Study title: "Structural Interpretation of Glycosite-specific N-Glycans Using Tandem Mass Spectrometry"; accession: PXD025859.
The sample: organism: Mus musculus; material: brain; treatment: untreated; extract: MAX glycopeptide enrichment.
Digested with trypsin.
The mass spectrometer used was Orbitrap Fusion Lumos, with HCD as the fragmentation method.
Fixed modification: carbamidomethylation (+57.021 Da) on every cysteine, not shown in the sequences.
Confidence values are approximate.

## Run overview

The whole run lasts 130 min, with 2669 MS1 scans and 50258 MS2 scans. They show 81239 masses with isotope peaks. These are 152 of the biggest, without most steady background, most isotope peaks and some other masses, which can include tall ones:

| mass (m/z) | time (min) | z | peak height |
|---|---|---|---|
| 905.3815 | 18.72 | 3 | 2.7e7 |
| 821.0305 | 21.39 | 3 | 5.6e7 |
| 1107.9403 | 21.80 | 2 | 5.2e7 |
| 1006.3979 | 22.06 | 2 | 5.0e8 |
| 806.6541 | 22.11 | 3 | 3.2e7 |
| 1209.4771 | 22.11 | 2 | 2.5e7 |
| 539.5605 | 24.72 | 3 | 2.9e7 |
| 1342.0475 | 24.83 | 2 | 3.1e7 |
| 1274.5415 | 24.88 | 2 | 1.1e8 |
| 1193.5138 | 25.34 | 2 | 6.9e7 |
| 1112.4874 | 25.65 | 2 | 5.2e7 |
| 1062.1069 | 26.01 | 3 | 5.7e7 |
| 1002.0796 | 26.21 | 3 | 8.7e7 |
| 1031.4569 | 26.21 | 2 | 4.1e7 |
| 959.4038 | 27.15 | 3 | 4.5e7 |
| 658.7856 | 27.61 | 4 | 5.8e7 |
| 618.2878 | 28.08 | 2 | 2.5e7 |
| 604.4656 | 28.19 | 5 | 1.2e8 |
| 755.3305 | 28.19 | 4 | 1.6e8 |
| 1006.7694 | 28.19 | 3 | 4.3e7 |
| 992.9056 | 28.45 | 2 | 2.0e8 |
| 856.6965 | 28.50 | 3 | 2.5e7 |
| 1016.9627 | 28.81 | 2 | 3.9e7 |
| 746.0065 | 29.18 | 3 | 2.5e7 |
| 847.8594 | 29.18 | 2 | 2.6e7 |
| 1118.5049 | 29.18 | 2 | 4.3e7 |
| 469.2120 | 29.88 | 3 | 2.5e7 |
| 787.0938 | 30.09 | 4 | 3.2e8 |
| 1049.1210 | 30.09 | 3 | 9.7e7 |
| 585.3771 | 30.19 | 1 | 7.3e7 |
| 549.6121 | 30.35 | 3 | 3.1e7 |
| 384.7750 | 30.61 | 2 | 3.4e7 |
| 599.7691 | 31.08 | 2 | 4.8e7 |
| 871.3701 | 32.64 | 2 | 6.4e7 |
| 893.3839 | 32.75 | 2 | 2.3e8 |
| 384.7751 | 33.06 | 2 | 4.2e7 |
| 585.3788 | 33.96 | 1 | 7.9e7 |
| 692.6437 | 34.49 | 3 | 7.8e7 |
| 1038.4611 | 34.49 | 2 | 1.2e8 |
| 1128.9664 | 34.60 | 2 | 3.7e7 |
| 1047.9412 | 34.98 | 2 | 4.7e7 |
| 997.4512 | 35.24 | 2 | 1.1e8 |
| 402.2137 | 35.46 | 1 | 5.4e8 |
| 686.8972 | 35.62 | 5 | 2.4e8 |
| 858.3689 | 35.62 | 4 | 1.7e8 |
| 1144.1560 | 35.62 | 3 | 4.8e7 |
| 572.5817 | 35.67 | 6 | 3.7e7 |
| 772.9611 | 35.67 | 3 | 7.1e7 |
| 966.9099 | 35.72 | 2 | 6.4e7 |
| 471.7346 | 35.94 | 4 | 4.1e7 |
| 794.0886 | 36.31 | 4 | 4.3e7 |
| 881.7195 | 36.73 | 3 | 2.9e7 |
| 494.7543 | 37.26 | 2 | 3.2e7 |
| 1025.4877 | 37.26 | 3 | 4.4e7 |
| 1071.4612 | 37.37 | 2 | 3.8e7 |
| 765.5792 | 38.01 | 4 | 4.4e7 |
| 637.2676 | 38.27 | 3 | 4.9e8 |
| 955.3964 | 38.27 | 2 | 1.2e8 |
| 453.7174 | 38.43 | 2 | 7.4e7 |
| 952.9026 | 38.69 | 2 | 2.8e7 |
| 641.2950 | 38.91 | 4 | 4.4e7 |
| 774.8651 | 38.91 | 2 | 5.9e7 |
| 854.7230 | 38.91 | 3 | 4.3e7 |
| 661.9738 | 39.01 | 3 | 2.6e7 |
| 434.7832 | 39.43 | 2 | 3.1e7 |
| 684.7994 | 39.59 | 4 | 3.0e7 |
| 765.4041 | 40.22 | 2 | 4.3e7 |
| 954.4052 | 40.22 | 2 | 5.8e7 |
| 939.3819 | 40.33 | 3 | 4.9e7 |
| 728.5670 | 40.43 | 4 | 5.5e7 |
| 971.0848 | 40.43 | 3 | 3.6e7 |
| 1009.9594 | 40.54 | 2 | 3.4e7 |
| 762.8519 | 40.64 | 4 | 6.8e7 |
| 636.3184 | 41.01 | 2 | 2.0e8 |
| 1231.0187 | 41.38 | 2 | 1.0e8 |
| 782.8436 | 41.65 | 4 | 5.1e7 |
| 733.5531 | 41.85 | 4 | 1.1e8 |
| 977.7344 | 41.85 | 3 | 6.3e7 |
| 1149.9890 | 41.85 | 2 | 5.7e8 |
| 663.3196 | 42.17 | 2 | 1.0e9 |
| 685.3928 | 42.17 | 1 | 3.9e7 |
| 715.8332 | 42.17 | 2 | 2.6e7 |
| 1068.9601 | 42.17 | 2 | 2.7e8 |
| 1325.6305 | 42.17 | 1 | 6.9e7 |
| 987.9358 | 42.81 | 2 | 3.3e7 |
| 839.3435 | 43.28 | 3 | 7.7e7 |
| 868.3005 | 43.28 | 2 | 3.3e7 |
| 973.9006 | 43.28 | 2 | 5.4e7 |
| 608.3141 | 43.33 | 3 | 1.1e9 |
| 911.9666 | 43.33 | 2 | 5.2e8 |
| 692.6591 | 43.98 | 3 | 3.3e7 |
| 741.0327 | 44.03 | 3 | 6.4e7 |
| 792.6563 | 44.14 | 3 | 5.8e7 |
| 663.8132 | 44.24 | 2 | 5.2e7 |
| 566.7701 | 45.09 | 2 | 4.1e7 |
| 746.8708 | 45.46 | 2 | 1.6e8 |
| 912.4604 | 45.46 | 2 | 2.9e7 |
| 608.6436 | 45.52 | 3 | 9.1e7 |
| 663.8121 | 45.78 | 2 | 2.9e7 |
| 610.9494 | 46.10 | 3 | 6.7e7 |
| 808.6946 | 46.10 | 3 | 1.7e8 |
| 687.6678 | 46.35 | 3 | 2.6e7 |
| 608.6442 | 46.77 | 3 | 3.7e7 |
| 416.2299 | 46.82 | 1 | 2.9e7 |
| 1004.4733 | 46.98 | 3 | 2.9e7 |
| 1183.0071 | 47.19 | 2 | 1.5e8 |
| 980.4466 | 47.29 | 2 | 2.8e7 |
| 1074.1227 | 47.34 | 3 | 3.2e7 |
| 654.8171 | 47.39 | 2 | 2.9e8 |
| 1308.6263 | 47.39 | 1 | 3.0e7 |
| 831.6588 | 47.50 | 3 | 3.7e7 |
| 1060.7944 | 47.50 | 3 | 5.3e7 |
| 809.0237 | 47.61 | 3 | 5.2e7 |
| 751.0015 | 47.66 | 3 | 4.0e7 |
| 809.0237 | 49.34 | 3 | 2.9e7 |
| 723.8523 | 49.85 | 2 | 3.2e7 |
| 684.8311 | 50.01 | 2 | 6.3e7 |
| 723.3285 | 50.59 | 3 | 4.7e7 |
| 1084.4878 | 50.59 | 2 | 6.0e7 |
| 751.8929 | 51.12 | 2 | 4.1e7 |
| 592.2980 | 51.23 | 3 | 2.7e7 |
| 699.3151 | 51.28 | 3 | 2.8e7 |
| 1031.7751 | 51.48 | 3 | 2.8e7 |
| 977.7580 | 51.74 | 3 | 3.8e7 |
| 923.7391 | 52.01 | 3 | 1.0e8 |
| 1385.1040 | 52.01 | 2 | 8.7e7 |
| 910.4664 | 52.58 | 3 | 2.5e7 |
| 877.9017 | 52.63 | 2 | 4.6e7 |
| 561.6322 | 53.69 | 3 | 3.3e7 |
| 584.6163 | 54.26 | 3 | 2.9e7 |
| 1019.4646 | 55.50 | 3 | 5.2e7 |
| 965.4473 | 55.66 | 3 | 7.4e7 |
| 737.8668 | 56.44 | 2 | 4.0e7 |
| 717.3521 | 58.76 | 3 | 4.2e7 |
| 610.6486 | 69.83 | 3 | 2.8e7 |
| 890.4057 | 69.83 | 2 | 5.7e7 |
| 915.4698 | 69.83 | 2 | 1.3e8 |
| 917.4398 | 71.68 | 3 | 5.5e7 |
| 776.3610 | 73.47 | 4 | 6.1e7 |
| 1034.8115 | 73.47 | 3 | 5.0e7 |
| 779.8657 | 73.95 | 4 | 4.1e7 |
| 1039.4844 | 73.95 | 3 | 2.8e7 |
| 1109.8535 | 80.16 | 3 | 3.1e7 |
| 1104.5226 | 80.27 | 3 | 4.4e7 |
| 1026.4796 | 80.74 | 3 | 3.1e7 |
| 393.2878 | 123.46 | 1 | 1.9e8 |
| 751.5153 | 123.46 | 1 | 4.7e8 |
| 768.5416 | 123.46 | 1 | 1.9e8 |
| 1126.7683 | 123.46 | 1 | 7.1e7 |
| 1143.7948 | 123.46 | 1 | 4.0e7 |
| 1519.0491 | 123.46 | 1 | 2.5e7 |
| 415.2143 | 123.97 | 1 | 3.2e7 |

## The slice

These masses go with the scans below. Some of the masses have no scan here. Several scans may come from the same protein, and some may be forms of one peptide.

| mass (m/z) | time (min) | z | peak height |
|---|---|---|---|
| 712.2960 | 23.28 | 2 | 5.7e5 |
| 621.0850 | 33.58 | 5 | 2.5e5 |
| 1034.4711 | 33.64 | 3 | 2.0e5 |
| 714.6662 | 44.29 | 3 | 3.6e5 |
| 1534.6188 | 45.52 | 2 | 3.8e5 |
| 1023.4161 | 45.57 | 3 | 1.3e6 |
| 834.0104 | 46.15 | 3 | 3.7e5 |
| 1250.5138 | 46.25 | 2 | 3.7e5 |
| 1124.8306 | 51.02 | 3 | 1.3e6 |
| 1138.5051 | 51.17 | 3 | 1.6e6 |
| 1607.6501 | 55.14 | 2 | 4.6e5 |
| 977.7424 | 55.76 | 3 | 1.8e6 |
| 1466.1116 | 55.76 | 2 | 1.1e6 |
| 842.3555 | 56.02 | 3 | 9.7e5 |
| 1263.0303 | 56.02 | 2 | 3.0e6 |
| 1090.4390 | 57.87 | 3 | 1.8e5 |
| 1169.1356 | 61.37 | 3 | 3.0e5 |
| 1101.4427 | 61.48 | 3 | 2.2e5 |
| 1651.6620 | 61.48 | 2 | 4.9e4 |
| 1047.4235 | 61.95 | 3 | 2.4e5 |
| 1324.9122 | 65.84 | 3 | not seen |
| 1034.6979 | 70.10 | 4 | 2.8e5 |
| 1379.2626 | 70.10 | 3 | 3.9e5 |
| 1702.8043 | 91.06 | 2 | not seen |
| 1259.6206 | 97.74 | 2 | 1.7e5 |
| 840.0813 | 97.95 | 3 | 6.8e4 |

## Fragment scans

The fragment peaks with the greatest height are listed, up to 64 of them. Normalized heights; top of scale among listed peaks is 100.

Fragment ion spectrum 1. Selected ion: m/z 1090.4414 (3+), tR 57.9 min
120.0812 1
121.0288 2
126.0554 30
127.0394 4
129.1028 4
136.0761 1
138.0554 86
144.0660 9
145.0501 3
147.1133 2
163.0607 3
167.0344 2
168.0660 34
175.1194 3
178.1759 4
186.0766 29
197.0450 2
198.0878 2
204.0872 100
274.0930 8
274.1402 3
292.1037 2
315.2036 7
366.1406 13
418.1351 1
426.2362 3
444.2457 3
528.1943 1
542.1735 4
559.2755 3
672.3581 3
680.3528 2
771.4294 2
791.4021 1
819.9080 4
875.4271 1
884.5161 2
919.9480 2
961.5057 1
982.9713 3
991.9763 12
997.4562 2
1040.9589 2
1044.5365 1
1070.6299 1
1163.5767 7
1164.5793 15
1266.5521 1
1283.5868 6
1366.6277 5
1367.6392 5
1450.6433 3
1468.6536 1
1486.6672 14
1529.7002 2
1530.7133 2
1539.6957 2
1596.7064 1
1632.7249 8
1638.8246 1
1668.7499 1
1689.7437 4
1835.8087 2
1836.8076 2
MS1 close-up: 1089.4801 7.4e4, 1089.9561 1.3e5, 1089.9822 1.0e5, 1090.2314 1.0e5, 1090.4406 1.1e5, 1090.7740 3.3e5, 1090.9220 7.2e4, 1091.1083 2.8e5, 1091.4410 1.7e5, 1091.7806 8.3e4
What each peak is:
ion	m/z
y1 +R	175.1194
y5	680.3528
y8 +GME	997.4562
ox HexNAc fragment	138.0554
ox HexNAc fragment	144.0660
ox HexNAc-2H2O	168.0660
ox HexNAc-H2O	186.0766
ox HexNAc	204.0872
ox NeuAc-H2O	274.0930
ox NeuAc	292.1037
ox HexHexNAc	366.1406
ox Hex2HexNAc	528.1943
Y0	1283.5868
Y1	1486.6672
Y1+Fuc	1632.7249
Y2	1689.7437
Y2+Fuc	1835.8087
Imm-Y	136.0761
Y2+Fuc 13C	1836.8076
Putative IDs:
1. NATGMEVGWYR with an N-glycan of about 1986 Da, composition not settled (probable)
Source protein: Myelin-oligodendrocyte glycoprotein (Mog, Q61885)

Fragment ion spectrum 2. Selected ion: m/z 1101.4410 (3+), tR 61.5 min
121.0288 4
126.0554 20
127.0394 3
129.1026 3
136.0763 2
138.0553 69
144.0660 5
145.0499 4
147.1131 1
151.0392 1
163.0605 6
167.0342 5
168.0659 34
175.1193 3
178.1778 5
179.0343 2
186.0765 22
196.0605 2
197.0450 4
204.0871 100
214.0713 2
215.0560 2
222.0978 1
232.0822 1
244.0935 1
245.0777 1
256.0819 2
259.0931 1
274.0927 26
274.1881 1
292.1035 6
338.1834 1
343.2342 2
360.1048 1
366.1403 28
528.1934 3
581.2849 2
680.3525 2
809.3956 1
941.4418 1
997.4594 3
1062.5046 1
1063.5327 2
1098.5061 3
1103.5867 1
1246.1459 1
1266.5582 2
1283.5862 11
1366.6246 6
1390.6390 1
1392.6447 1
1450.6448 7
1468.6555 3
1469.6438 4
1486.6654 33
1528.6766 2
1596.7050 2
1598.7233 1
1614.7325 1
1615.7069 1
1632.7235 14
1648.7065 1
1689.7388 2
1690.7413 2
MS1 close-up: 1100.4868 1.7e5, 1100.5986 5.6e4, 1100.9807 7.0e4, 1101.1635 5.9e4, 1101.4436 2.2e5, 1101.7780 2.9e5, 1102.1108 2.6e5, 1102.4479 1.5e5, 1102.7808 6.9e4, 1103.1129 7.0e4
What each peak is:
ion	m/z
y1 +R	175.1193
y2 +Y	338.1834
y4 +GW	581.2849
y5 +V	680.3525
y6 +E	809.3956
y8 +GM	997.4594
y9 +T	1098.5061
ox HexNAc fragment	138.0553
ox HexNAc fragment	144.0660
ox HexNAc-2H2O	168.0659
ox HexNAc-H2O	186.0765
ox HexNAc	204.0871
ox NeuAc-H2O	274.0927
ox NeuAc	292.1035
ox HexHexNAc	366.1403
ox Hex2HexNAc	528.1934
Y0	1283.5862
Y1	1486.6654
Y1+Fuc	1632.7235
Y2	1689.7388
Imm-Y	136.0763
Y2 13C	1690.7413
Putative IDs:
1. N[+2018.7084]ATGMEVGWYR (probable)
Source protein: Myelin-oligodendrocyte glycoprotein (Mog, Q61885)

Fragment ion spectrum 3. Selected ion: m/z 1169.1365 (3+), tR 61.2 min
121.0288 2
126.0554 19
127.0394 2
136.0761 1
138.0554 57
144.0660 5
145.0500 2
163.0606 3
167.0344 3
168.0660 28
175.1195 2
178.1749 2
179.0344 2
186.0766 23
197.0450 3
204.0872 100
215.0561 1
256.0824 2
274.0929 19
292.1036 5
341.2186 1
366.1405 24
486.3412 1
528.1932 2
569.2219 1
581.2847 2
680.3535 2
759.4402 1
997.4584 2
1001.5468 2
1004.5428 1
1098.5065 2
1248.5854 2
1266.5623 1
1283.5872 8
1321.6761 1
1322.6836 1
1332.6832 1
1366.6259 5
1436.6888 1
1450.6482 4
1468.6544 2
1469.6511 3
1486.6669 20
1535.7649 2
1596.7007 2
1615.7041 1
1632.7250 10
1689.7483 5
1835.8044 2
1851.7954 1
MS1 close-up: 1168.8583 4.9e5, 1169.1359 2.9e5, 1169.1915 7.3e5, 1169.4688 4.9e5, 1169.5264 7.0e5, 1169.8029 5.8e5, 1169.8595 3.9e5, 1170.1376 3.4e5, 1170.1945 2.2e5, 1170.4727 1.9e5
What each peak is:
ion	m/z
y1 +R	175.1195
y4 +GWY	581.2847
y5 +V	680.3535
y8 +GME	997.4584
y9 +T	1098.5065
ox HexNAc fragment	138.0554
ox HexNAc fragment	144.0660
ox HexNAc-2H2O	168.0660
ox HexNAc-H2O	186.0766
ox HexNAc	204.0872
ox NeuAc-H2O	274.0929
ox NeuAc	292.1036
ox HexHexNAc	366.1405
ox Hex2HexNAc	528.1932
Y0	1283.5872
Y1	1486.6669
Y1+Fuc	1632.7250
Y2	1689.7483
Y2+Fuc	1835.8044
Y3	1851.7954
Imm-Y	136.0761
Putative IDs:
1. N[+2221.7878]ATGMEVGWYR (probable)
Source protein: Myelin-oligodendrocyte glycoprotein (Mog, Q61885)

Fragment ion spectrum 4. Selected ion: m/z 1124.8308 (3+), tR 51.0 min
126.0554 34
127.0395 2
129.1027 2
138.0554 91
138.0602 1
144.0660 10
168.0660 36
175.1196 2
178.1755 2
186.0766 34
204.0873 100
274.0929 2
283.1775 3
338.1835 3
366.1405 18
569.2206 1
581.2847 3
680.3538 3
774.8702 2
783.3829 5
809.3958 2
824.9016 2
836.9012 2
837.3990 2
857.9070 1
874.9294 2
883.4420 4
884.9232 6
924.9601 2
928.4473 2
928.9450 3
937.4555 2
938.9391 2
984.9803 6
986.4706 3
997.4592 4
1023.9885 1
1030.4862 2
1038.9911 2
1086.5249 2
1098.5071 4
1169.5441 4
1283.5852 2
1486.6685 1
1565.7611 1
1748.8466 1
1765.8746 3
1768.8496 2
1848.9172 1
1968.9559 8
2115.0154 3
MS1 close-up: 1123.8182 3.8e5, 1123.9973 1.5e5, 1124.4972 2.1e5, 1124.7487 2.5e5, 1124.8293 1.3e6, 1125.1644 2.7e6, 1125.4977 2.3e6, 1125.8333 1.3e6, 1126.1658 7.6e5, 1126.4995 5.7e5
What each peak is:
ion	m/z
y1 +R	175.1196
y2 +Y	338.1835
y4 +GW	581.2847
y5 +V	680.3538
y6 +E	809.3958
y8 +GM	997.4592
y9 +T	1098.5071
y10 +A	1169.5441
y11 +N	1283.5852
y14 +PGK	1565.7611
y14(2+)	783.3829
b11	1086.5249
y14-NH3(2+)	774.8702
ox HexNAc fragment	138.0554
ox HexNAc fragment	144.0660
ox HexNAc-2H2O	168.0660
ox HexNAc-H2O	186.0766
ox HexNAc	204.0873
ox HexHexNAc	366.1405
Y0(2+)	883.4420
Y1(2+)	984.9803
Y0	1765.8746
Y1	1968.9559
Y1+Fuc	2115.0154
PGK internal	283.1775
Putative IDs:
1. ISPGKN[+1606.5867]ATGMEVGWYR (probable)
Source protein: Myelin-oligodendrocyte glycoprotein (Mog, Q61885)

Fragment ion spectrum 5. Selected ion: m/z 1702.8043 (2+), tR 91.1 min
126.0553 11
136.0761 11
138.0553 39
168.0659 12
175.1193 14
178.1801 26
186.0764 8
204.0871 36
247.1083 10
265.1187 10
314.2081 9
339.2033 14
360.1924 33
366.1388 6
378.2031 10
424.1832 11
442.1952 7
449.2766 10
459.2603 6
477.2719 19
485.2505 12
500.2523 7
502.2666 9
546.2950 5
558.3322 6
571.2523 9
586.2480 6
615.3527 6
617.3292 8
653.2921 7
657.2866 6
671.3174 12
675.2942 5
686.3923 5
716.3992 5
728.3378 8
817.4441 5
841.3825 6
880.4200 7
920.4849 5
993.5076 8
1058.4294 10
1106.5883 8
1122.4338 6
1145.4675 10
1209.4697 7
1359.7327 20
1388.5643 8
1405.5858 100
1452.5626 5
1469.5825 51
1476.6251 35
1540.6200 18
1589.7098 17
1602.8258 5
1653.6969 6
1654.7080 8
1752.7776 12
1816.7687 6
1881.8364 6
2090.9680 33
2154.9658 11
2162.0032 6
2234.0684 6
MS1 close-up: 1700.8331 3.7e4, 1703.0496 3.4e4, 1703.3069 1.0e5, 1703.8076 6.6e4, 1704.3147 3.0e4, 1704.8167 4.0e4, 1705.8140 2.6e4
What each peak is:
ion	m/z
y1 +R	175.1193
y3 +YF	485.2505
y5 +GE	671.3174
y9	1122.4338
y10 +S	1209.4697
y12 +PY	1469.5825
y13 +A	1540.6200
y14 +L	1653.6969
y15 +Y	1816.7687
y18 +PLQ	2154.9658
b2 +YT	265.1187
b3 +I	378.2031
b4 +V	477.2719
y7-CH4SO	841.3825
y10-CH4SO	1145.4675
y12-CH4SO	1405.5858
y12-NH3	1452.5626
y13-CH4SO	1476.6251
y14-CH4SO	1589.7098
y15-CH4SO	1752.7776
y18-CH4SO	2090.9680
y19-CH4SO	2162.0032
b2-H2O	247.1083
b3-H2O	360.1924
b4-H2O	459.2603
b5-H2O	558.3322
b7-H2O	716.3992
b8-H2O	817.4441
a4	449.2766
TIV internal	314.2081
PLQ internal	339.2033
PLQY internal	502.2666
PLQYL internal	615.3527
PLQYLA internal	686.3923
Imm-Y	136.0761
y14 13C	1654.7080
Putative IDs:
1. YTIVVSATASDAAPLQYLAPYSGCSM[+15.9949]GEYFR (probable)
Source protein: ATP synthase F(1) complex subunit alpha, mitochondrial (Atp5f1a, Q03265)

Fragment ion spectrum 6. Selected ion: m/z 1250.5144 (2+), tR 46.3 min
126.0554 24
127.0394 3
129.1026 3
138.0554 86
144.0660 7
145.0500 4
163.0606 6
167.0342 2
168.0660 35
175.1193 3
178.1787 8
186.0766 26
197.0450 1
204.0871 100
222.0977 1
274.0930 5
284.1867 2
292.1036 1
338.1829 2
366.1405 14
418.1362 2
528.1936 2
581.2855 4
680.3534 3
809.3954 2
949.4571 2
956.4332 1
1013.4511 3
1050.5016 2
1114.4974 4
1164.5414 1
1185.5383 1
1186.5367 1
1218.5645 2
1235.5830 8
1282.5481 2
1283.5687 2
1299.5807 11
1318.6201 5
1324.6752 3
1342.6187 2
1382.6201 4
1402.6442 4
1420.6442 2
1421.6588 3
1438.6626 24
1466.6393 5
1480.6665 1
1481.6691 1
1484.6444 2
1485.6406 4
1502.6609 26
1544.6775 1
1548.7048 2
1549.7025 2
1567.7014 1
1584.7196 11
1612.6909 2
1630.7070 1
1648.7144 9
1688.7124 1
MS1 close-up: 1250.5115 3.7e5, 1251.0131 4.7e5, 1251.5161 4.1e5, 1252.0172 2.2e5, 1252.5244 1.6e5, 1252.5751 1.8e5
What each peak is:
ion	m/z
y1 +R	175.1193
y2 +Y	338.1829
y4 +GW	581.2855
y5 +V	680.3534
y6 +E	809.3954
y7 +M[+15.9949]	956.4332
y8 +G	1013.4511
y9 +T	1114.4974
y10 +A	1185.5383
y8-CH4SO	949.4571
y9-CH4SO	1050.5016
ox HexNAc fragment	138.0554
ox HexNAc fragment	144.0660
ox HexNAc-2H2O	168.0660
ox HexNAc-H2O	186.0766
ox HexNAc	204.0871
ox HexHexNAc	366.1405
ox Hex2HexNAc	528.1936
Y0	1299.5807
Y1	1502.6609
Y1+Fuc	1648.7144
y10 13C	1186.5367
Putative IDs:
1. NATGM[+15.9949]EVGWYR carrying about 1200 Da of N-glycan of unsettled composition (probable)
Source protein: Myelin-oligodendrocyte glycoprotein (Mog, Q61885)

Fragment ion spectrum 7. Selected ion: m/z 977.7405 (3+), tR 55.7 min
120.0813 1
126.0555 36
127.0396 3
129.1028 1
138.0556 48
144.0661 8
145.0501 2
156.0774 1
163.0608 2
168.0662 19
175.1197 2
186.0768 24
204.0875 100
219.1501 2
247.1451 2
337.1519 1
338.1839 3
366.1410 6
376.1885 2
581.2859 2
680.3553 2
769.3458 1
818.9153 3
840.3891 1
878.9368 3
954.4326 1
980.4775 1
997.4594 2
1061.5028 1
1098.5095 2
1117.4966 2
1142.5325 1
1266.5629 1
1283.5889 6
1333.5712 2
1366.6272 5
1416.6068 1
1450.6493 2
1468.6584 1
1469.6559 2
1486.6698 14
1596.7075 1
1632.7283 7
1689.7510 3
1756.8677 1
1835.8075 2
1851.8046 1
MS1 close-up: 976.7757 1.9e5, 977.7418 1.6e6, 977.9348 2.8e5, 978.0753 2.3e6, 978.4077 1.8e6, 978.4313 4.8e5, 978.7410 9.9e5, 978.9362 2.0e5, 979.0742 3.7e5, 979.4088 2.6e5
What each peak is:
ion	m/z
y1 +R	175.1197
y2 +Y	338.1839
y4 +GW	581.2859
y5 +V	680.3553
y8 +GME	997.4594
y9 +T	1098.5095
ox HexNAc fragment	138.0556
ox HexNAc fragment	144.0661
ox HexNAc-2H2O	168.0662
ox HexNAc-H2O	186.0768
ox HexNAc	204.0875
ox HexHexNAc	366.1410
Y0	1283.5889
Y1	1486.6698
Y1+Fuc	1632.7283
Y2	1689.7510
Y2+Fuc	1835.8075
Y3	1851.8046
Putative IDs:
1. N[+1647.6132]ATGMEVGWYR (probable)
Source protein: Myelin-oligodendrocyte glycoprotein (Mog, Q61885)

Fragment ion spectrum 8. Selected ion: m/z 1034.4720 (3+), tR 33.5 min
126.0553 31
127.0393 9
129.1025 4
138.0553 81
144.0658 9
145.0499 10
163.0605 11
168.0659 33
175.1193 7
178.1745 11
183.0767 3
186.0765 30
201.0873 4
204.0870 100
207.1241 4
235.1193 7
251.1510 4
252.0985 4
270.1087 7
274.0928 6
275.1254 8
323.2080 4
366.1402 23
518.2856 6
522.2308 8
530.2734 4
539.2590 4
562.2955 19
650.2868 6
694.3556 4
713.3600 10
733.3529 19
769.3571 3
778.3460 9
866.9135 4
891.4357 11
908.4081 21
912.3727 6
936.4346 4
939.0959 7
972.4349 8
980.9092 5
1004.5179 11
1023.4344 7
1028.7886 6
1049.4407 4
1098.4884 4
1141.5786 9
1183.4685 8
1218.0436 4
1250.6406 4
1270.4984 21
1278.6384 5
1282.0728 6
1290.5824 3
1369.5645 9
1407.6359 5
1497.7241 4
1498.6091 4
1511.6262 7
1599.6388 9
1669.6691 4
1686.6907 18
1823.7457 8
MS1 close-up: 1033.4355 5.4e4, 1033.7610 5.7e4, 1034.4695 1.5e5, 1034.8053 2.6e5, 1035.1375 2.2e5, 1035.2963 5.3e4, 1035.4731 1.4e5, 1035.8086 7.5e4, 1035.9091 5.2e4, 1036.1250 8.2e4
What each peak is:
ion	m/z
y1 +R	175.1193
y5	562.2955
y9	908.4081
y10 +D	1023.4344
y11 +C	1183.4685
y12 +S	1270.4984
y13 +V	1369.5645
y14 +E	1498.6091
y16 +ST	1686.6907
y17 +H	1823.7457
y17(2+)	912.3727
y18(2+) +H	980.9092
y19(2+) +H	1049.4407
y23(2+)	1290.5824
y25(2+) +PH	1407.6359
b2 +[+42.0106]-AS	201.0873
b5 +SPH	522.2308
b6 +Q	650.2868
b7 +Q	778.3460
b8 +L	891.4357
b9 +L	1004.5179
b10 +H	1141.5786
b11 +H	1278.6384
b15(2+)	866.9135
y16-NH3	1669.6691
y22-NH3(2+)	1218.0436
y23-NH3(2+)	1282.0728
b2-H2O	183.0767
b3-H2O	270.1087
a11	1250.6406
precursor-NH3(3+)	1028.7886
Putative IDs:
1. [+42.0106]-ASSPHQQLLHHHSTEVSCDSSGDSNSVR (confident)
Source protein: Adenylate cyclase type 9 (Adcy9, P51830)

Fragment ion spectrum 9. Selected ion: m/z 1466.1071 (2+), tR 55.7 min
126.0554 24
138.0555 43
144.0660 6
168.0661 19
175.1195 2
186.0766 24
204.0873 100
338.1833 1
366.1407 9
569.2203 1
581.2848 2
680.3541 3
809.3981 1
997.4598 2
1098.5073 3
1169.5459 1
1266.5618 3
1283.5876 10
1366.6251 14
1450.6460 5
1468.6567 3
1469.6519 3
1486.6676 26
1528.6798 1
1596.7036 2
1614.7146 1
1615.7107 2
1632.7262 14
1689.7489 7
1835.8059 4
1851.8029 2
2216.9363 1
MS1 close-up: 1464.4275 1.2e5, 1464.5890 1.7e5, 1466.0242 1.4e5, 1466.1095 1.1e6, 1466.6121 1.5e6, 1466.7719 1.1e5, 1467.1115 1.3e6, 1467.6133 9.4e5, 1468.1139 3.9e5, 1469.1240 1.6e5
What each peak is:
ion	m/z
y1 +R	175.1195
y2 +Y	338.1833
y4 +GW	581.2848
y5 +V	680.3541
y6 +E	809.3981
y8 +GM	997.4598
y9 +T	1098.5073
y10 +A	1169.5459
ox HexNAc fragment	138.0555
ox HexNAc fragment	144.0660
ox HexNAc-2H2O	168.0661
ox HexNAc-H2O	186.0766
ox HexNAc	204.0873
ox HexHexNAc	366.1407
Y0	1283.5876
Y1	1486.6676
Y1+Fuc	1632.7262
Y2	1689.7489
Y2+Fuc	1835.8059
Y3	1851.8029
Putative IDs:
1. N[+1647.6132]ATGMEVGWYR (probable)
Source protein: Myelin-oligodendrocyte glycoprotein (Mog, Q61885)

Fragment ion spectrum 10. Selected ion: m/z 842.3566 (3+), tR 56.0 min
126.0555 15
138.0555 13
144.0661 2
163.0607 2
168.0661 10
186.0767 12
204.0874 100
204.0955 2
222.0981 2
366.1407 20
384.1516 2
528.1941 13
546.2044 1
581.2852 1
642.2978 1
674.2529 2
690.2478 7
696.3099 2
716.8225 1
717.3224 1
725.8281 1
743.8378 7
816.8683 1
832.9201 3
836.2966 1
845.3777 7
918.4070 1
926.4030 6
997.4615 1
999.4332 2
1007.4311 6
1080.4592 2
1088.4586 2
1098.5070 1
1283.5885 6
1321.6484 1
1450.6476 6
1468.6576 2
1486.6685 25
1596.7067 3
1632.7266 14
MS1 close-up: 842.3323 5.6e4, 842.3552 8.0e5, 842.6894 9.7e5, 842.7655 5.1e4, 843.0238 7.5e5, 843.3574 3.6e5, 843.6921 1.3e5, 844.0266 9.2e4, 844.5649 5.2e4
What each peak is:
ion	m/z
y4	581.2852
y8	997.4615
y9 +T	1098.5070
ox HexNAc fragment	138.0555
ox HexNAc fragment	144.0661
ox HexNAc-2H2O	168.0661
ox HexNAc-H2O	186.0767
ox HexNAc	204.0874
ox HexHexNAc	366.1407
ox Hex2HexNAc	528.1941
Y0(2+)	642.2978
Y1(2+)	743.8378
Y1+Fuc(2+)	816.8683
Y2(2+)	845.3777
Y2+Fuc(2+)	918.4070
Y3(2+)	926.4030
Y4(2+)	1007.4311
Y5(2+)	1088.4586
Y0	1283.5885
Y1	1486.6685
Y1+Fuc	1632.7266
Putative IDs:
1. N[+1241.4545]ATGMEVGWYR (probable)
Source protein: Myelin-oligodendrocyte glycoprotein (Mog, Q61885)

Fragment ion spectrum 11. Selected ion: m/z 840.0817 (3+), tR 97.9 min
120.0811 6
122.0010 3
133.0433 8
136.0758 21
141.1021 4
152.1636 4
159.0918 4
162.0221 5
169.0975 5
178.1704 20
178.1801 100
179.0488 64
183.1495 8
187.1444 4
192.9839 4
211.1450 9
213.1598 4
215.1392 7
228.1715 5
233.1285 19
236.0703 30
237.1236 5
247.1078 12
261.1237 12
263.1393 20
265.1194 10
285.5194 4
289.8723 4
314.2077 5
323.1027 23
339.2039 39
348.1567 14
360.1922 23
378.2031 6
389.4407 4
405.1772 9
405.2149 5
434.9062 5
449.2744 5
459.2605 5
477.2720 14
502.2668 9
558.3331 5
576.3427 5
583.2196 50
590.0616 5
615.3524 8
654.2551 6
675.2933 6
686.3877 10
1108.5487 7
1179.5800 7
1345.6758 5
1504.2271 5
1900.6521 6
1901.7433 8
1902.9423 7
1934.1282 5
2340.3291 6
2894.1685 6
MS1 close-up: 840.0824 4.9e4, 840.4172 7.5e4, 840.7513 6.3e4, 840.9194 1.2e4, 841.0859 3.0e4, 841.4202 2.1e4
Compared with scan 5, this peptide measures about 886.37 Da lighter. Recurring here: that scan's b2, b3 and b4. Moved by the same mass: scan 5's y9 to 236.0703 (y2 here), y10 to 323.1027 (y3 here), y12 to 583.2196 (y5 here), y13 to 654.2551 (y6 here).
What each peak is:
ion	m/z
y1 +C	179.0488
y2 +G	236.0703
y3 +S	323.1027
y5 +PY	583.2196
y6 +A	654.2551
b2 +YT	265.1194
b3 +I	378.2031
b4 +V	477.2720
b5 +V	576.3427
b11	1108.5487
b2-H2O	247.1078
b3-H2O	360.1922
b4-H2O	459.2605
b5-H2O	558.3331
a2	237.1236
a4	449.2744
AP-CO internal	141.1021
AP internal	169.0975
PL-CO internal	183.1495
TI-CO internal	187.1444
PL internal	211.1450
IV internal	213.1598
TI internal	215.1392
PY-CO internal	233.1285
PY internal	261.1237
TIV internal	314.2077
PLQ internal	339.2039
PYS internal	348.1567
PYSG internal	405.1772
LQY internal	405.2149
PLQY internal	502.2668
PLQYL internal	615.3524
PLQYLA internal	686.3877
Imm-C(cam)	133.0433
Imm-Y	136.0758
Putative IDs:
1. YTIVVSATASDAAPLQYLAPYSGC (probable)
Source protein: ATP synthase F(1) complex subunit alpha, mitochondrial (Atp5f1a, Q03265)

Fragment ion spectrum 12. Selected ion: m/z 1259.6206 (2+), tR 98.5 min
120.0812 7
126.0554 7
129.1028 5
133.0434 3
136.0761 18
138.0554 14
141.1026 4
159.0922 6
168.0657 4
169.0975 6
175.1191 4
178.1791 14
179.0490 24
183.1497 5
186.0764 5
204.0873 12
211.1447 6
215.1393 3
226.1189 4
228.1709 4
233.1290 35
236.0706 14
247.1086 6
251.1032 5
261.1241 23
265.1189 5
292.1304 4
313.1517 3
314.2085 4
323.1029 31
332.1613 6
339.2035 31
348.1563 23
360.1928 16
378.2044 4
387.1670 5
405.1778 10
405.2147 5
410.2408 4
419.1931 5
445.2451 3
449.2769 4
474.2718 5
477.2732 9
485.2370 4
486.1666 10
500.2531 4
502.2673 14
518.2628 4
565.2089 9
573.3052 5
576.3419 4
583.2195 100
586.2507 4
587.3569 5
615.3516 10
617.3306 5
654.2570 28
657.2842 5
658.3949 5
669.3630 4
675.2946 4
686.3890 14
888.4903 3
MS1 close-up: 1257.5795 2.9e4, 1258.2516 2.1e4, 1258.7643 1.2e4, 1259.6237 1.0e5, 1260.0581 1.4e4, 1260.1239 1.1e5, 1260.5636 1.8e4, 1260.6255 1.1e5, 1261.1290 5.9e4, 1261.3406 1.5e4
The same neutral mass as scan 11, in a different charge state. Recurring here: scan 11's b3, b4, b5, y1, y2, y3, y5 and y6.
What each peak is:
ion	m/z
y1 +C	179.0490
y2 +G	236.0706
y3 +S	323.1029
y4 +Y	486.1666
y5 +P	583.2195
y6 +A	654.2570
b2 +YT	265.1189
b3 +I	378.2044
b4 +V	477.2732
b5 +V	576.3419
y5-H2O	565.2089
b2-H2O	247.1086
b3-H2O	360.1928
b9-H2O	888.4903
a4	449.2769
AP-CO internal	141.1026
AP internal	169.0975
PL-CO internal	183.1497
PL internal	211.1447
TI internal	215.1393
PY-CO internal	233.1290
YS internal	251.1032
PY internal	261.1241
QY internal	292.1304
TIV internal	314.2085
APY internal	332.1613
PLQ internal	339.2035
PYS internal	348.1563
PYSG internal	405.1778
LQY internal	405.2147
APLQ internal	410.2408
APYS internal	419.1931
YLAP internal	445.2451
PLQY internal	502.2673
PLQYL internal	615.3516
PLQYLA internal	686.3890
Imm-C(cam)	133.0434
Imm-Y	136.0761
Putative IDs:
1. YTIVVSATASDAAPLQYLAPYSGC (probable)
Source protein: ATP synthase F(1) complex subunit alpha, mitochondrial (Atp5f1a, Q03265)

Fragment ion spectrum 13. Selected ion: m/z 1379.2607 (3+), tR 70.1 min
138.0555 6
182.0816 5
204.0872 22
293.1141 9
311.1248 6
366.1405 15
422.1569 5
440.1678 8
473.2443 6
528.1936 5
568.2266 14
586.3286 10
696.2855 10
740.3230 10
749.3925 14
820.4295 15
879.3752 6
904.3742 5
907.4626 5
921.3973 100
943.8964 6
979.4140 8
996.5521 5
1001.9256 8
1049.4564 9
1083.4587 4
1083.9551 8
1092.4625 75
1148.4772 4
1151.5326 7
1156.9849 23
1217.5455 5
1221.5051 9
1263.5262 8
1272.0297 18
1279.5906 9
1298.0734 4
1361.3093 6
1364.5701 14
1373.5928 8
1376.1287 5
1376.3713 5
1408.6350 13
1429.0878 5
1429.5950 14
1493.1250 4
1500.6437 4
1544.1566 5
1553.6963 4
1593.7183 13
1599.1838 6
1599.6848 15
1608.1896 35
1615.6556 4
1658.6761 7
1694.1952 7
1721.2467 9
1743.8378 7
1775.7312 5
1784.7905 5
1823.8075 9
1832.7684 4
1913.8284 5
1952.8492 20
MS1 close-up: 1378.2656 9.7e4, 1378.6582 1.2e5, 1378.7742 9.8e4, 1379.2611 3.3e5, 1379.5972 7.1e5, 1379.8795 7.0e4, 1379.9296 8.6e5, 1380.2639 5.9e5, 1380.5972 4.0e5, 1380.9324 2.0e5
What each peak is:
ion	m/z
y1 +Y	182.0816
y2 +E	311.1248
y3 +E	440.1678
y4 +Q	568.2266
y5 +Q	696.2855
y7 +PQ	921.3973
y8 +Q	1049.4564
y11 +HDQ	1429.5950
y12 +A	1500.6437
y14(2+) +EQ	879.3752
y15(2+) +E	943.8964
y16(2+) +A	979.4140
y18(2+) +PE	1092.4625
y19(2+) +E	1156.9849
y20(2+) +E	1221.5051
y21(2+) +T	1272.0297
y23(2+) +GQ	1364.5701
y24(2+) +E	1429.0878
y25(2+) +Q	1493.1250
y28(2+) +SDE	1658.6761
y29(2+) +A	1694.1952
y30(2+) +Y	1775.7312
b4	473.2443
b5 +L	586.3286
b6 +Y	749.3925
b7 +A	820.4295
b8 +S	907.4626
b10 +DE	1151.5326
b11 +Q	1279.5906
b12 +E	1408.6350
b14 +GQ	1593.7183
b16 +TE	1823.8075
b17 +E	1952.8492
b27(2+)	1544.1566
b28(2+) +Q	1608.1896
y2-H2O	293.1141
y3-H2O	422.1569
y7-NH3	904.3742
y18-H2O(2+)	1083.4587
y18-NH3(2+)	1083.9551
y19-NH3(2+)	1148.4772
y21-NH3(2+)	1263.5262
b28-H2O(2+)	1599.1838
b28-NH3(2+)	1599.6848
precursor-NH3(3+)	1373.5928
PQQQEE internal	740.3230
Putative IDs:
1. LMEVLYASDEQEGQTEEPEAEEQAHDQQPQQQEEY (confident)
Source protein: Microtubule-associated protein RP/EB family member 2 (Mapre2, Q8R001)

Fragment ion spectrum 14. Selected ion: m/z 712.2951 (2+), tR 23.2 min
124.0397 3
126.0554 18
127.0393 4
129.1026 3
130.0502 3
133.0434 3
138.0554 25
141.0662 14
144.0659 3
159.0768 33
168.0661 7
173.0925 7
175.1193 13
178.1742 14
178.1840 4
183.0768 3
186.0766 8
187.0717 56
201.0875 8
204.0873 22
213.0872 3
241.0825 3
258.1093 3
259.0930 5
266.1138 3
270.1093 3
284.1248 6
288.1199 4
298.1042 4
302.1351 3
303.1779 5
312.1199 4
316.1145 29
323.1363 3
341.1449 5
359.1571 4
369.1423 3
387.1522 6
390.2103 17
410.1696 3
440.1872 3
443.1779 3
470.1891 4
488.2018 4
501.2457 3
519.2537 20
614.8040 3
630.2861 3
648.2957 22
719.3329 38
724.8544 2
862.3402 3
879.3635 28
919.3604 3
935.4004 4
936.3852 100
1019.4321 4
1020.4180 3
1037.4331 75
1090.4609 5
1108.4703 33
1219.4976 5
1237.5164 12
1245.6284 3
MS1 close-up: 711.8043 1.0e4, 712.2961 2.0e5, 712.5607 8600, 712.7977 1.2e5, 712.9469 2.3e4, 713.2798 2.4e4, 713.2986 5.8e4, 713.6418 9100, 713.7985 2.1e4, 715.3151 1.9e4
What each peak is:
ion	m/z
y1 +R	175.1193
y2 +Q	303.1779
y3 +S	390.2103
y4 +E	519.2537
y5 +Q[+0.9840]	648.2957
y6 +A	719.3329
y7 +C	879.3635
y7(2+)	440.1872
y8 +G	936.3852
y9 +T	1037.4331
y10 +A	1108.4703
y11 +E	1237.5164
b2 +GE	187.0717
b3 +E	316.1145
b4 +A	387.1522
b5 +T	488.2018
y4-H2O	501.2457
y5-H2O	630.2861
y7-NH3	862.3402
y8-NH3	919.3604
y9-H2O	1019.4321
y10-H2O	1090.4609
y11-H2O	1219.4976
b3-H2O	298.1042
b4-H2O	369.1423
b5-H2O	470.1891
a2	159.0768
a3	288.1199
a4	359.1571
AT internal	173.0925
EA-H2O internal	183.0768
EA internal	201.0875
EE-H2O internal	241.0825
EE internal	259.0930
EAT-H2O internal	284.1248
EAT internal	302.1351
Imm-C(cam)	133.0434
Putative IDs:
1. GEEATGCAQ[+0.9840]ESQR (confident)
Source protein: CaM kinase-like vesicle-associated protein (Camkv, Q3UHL1)

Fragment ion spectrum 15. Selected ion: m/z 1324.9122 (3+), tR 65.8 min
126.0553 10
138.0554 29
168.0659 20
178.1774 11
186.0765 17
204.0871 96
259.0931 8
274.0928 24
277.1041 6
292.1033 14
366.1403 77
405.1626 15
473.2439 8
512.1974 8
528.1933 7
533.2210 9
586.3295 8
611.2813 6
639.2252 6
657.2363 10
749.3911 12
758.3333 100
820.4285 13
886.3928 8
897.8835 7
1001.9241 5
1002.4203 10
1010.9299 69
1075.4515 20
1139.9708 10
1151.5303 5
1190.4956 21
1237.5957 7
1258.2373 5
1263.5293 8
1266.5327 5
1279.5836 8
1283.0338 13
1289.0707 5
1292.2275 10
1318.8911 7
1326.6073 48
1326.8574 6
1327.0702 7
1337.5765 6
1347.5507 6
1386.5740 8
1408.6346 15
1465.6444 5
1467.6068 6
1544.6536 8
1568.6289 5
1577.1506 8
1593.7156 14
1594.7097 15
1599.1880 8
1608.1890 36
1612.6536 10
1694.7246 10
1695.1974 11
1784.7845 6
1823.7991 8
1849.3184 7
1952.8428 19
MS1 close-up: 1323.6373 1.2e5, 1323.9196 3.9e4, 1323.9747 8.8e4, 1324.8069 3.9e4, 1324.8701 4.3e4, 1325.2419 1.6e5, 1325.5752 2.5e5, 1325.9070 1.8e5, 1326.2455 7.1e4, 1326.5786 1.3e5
Compared with scan 13, this peptide measures about 163.05 Da lighter. Recurring here: scan 13's b7, b10, b11, b12, b14, b16, b17 and b28(2+). Moved by the same mass, divided by the ion's charge: that scan's y8 to 886.3928 (y7 here), y11 to 1266.5327 (y10 here), y12 to 1337.5765 (y11 here), y16(2+) to 897.8835 (y15(2+) here), y18(2+) to 1010.9299 (y17(2+) here).
What each peak is:
ion	m/z
y2 +EE	277.1041
y3 +Q	405.1626
y4 +Q	533.2210
y6 +PQ	758.3333
y7 +Q	886.3928
y10 +HDQ	1266.5327
y11 +A	1337.5765
y15(2+)	897.8835
y17(2+) +PE	1010.9299
y18(2+) +E	1075.4515
y19(2+) +E	1139.9708
y20(2+) +T	1190.4956
y22(2+) +GQ	1283.0338
y23(2+) +E	1347.5507
y27(2+)	1577.1506
y28(2+) +A	1612.6536
b4	473.2439
b5 +L	586.3295
b6 +Y	749.3911
b7 +A	820.4285
b10 +SDE	1151.5303
b11 +Q	1279.5836
b12 +E	1408.6346
b13 +G	1465.6444
b14 +Q	1593.7156
b16 +TE	1823.7991
b17 +E	1952.8428
b28(2+)	1608.1890
b31(2+) +PQQ	1784.7845
y2-H2O	259.0931
y17-H2O(2+)	1001.9241
y17-NH3(2+)	1002.4203
y25-NH3(2+)	1467.6068
y27-NH3(2+)	1568.6289
b28-H2O(2+)	1599.1880
precursor-H2O(3+)	1318.8911
PQQQE internal	611.2813
b14 13C	1594.7097
Putative IDs:
1. LMEVLYASDEQEGQTEEPEAEEQAHDQQPQQQEE (confident)
Source protein: Microtubule-associated protein RP/EB family member 2 (Mapre2, Q8R001)

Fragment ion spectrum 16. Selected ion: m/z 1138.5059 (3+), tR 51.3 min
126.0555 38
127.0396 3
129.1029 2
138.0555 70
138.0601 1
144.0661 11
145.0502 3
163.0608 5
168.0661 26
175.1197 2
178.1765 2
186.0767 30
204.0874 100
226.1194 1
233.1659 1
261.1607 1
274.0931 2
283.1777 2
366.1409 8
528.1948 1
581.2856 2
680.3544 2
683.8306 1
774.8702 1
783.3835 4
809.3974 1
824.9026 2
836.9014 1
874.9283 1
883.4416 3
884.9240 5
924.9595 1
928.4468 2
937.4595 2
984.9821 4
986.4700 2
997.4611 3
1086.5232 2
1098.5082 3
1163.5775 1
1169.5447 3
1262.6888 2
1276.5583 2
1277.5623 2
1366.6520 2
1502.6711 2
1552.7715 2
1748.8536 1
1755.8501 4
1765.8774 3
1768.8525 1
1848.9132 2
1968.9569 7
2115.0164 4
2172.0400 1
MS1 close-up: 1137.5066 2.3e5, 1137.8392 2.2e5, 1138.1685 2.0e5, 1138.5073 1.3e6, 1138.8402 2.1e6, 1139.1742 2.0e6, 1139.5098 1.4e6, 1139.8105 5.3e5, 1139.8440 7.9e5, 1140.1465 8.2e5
What each peak is:
ion	m/z
y1 +R	175.1197
y4 +GWY	581.2856
y5 +V	680.3544
y6 +E	809.3974
y8 +GM	997.4611
y9 +T	1098.5082
y10 +A	1169.5447
y14(2+)	783.3835
b11	1086.5232
y14-NH3(2+)	774.8702
ox HexNAc fragment	138.0555
ox HexNAc fragment	144.0661
ox HexNAc-2H2O	168.0661
ox HexNAc-H2O	186.0767
ox HexNAc	204.0874
ox HexHexNAc	366.1409
ox Hex2HexNAc	528.1948
Y0(2+)	883.4416
Y1(2+)	984.9821
Y0	1765.8774
Y1	1968.9569
Y1+Fuc	2115.0164
Y2	2172.0400
PGK internal	283.1777
Putative IDs:
1. ISPGKN[+1647.6132]ATGMEVGWYR (probable)
Source protein: Myelin-oligodendrocyte glycoprotein (Mog, Q61885)

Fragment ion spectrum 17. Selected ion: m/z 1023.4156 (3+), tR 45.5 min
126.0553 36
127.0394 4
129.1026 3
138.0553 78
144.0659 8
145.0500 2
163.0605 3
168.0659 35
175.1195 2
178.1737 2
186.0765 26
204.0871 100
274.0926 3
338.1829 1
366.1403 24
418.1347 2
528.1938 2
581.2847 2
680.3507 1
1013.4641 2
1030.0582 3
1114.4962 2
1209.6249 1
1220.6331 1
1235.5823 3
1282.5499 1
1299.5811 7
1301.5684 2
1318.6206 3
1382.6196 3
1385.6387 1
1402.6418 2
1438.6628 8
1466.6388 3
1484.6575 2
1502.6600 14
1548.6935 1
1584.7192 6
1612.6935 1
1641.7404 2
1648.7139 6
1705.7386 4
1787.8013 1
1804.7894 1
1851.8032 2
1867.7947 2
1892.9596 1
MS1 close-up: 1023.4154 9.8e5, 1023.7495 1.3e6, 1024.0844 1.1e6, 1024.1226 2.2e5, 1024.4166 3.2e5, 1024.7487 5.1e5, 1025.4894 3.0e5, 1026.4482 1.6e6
What each peak is:
ion	m/z
y1 +R	175.1195
y2 +Y	338.1829
y4 +GW	581.2847
y5 +V	680.3507
y8 +GM[+15.9949]E	1013.4641
y9 +T	1114.4962
ox HexNAc fragment	138.0553
ox HexNAc fragment	144.0659
ox HexNAc-2H2O	168.0659
ox HexNAc-H2O	186.0765
ox HexNAc	204.0871
ox HexHexNAc	366.1403
ox Hex2HexNAc	528.1938
Y0	1299.5811
Y1	1502.6600
Y1+Fuc	1648.7139
Y2	1705.7386
Y2+Fuc	1851.8032
Y3	1867.7947
Putative IDs:
1. N[+1768.6395]ATGM[+15.9949]EVGWYR (probable)
Source protein: Myelin-oligodendrocyte glycoprotein (Mog, Q61885)

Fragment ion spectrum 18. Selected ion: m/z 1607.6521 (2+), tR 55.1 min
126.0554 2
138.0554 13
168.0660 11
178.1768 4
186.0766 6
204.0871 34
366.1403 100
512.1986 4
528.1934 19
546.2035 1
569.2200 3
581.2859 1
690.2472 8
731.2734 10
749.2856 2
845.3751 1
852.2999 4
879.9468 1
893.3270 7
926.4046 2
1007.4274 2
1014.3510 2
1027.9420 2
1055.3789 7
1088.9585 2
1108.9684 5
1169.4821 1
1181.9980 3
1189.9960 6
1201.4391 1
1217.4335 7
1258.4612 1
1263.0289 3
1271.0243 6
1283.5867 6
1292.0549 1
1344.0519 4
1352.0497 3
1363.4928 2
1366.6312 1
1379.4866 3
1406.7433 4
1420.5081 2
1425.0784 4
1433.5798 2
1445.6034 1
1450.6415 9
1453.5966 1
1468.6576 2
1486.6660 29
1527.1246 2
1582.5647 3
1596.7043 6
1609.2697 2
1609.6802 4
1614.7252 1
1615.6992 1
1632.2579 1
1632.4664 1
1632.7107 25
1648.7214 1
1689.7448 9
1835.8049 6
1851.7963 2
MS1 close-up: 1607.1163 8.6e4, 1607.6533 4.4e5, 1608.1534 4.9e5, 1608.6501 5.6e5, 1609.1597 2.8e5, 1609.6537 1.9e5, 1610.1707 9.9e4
What each peak is: no assignments
Putative IDs: unidentified

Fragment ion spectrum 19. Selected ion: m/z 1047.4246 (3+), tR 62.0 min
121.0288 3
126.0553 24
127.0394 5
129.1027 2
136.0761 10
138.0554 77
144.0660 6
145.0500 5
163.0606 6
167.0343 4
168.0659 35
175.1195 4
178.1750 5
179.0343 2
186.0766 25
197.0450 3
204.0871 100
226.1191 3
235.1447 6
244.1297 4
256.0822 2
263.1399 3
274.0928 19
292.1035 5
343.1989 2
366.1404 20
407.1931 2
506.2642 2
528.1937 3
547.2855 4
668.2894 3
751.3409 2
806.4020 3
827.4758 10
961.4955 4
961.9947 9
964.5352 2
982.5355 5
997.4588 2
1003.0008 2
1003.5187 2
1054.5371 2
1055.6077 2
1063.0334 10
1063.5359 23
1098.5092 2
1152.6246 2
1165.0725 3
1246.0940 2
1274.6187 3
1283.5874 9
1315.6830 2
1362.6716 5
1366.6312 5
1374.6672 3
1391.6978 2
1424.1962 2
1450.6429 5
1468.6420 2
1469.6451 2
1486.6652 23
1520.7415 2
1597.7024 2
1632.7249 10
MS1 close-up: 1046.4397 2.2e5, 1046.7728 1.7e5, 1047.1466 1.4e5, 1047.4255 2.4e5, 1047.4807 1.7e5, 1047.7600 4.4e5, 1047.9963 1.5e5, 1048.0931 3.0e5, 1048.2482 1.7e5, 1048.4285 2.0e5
What each peak is:
ion	m/z
y1 +R	175.1195
y8	997.4588
y9 +T	1098.5092
ox HexNAc fragment	138.0554
ox HexNAc fragment	144.0660
ox HexNAc-2H2O	168.0659
ox HexNAc-H2O	186.0766
ox HexNAc	204.0871
ox NeuAc-H2O	274.0928
ox NeuAc	292.1035
ox HexHexNAc	366.1404
ox Hex2HexNAc	528.1937
Y0	1283.5874
Y1	1486.6652
Y1+Fuc	1632.7249
Imm-Y	136.0761
Putative IDs:
1. N[+1856.6556]ATGMEVGWYR (probable)
Source protein: Myelin-oligodendrocyte glycoprotein (Mog, Q61885)

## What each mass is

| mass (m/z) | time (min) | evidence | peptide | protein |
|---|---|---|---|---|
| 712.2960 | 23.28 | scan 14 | GEEATGCAQ[+0.9840]ESQR | Camkv |
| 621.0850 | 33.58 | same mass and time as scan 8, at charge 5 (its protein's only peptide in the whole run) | [+42.0106]-ASSPHQQLLHHHSTEVSCDSSGDSNSVR | Adcy9 (rests on one peptide) |
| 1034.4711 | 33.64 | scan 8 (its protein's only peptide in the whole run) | [+42.0106]-ASSPHQQLLHHHSTEVSCDSSGDSNSVR | Adcy9 (rests on one peptide) |
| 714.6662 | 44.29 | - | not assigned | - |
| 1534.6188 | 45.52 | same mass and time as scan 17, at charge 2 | N[+1768.6395]ATGM[+15.9949]EVGWYR | Mog |
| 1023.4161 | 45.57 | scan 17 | N[+1768.6395]ATGM[+15.9949]EVGWYR | Mog |
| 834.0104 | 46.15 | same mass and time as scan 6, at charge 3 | NATGM[+15.9949]EVGWYR, glycosylated (about 1200 Da of glycan, composition uncertain) | Mog |
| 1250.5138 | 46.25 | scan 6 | NATGM[+15.9949]EVGWYR plus an N-glycan near 1200 Da; its composition is open | Mog |
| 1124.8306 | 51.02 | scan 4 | ISPGKN[+1606.5867]ATGMEVGWYR | Mog |
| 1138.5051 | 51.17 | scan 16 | ISPGKN[+1647.6132]ATGMEVGWYR | Mog |
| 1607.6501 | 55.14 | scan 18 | not assigned | - |
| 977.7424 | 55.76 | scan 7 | N[+1647.6132]ATGMEVGWYR | Mog |
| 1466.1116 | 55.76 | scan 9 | N[+1647.6132]ATGMEVGWYR | Mog |
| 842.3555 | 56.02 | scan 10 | N[+1241.4545]ATGMEVGWYR | Mog |
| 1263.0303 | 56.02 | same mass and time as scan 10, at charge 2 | N[+1241.4545]ATGMEVGWYR | Mog |
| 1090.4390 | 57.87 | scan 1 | NATGMEVGWYR, glycosylated (about 1986 Da of glycan, composition uncertain) | Mog |
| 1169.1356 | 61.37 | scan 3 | N[+2221.7878]ATGMEVGWYR | Mog |
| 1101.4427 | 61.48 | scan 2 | N[+2018.7084]ATGMEVGWYR | Mog |
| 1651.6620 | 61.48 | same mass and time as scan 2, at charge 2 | N[+2018.7084]ATGMEVGWYR | Mog |
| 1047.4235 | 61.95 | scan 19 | N[+1856.6556]ATGMEVGWYR | Mog |
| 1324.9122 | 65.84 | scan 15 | LMEVLYASDEQEGQTEEPEAEEQAHDQQPQQQEE | Mapre2 |
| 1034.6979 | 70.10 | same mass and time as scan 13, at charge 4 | LMEVLYASDEQEGQTEEPEAEEQAHDQQPQQQEEY | Mapre2 |
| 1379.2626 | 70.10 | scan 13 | LMEVLYASDEQEGQTEEPEAEEQAHDQQPQQQEEY | Mapre2 |
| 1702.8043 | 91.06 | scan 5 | YTIVVSATASDAAPLQYLAPYSGCSM[+15.9949]GEYFR | Atp5f1a |
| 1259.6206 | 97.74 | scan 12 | YTIVVSATASDAAPLQYLAPYSGC | Atp5f1a |
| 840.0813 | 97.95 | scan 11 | YTIVVSATASDAAPLQYLAPYSGC | Atp5f1a |

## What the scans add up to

- Scans 1, 2, 3, 4, 6, 7, 9, 10, 16, 17 and 19: 2 peptides of Myelin-oligodendrocyte glycoprotein (Mog, Q61885). These scans cover residues 54-69 of its 246 residues.
- Scans 5, 11 and 12: 2 peptides of ATP synthase F(1) complex subunit alpha, mitochondrial (Atp5f1a, Q03265). These scans cover residues 271-301 of its 553 residues.
- Scans 13 and 15: 2 peptides of Microtubule-associated protein RP/EB family member 2 (Mapre2, Q8R001). These scans cover residues 292-326 of its 326 residues.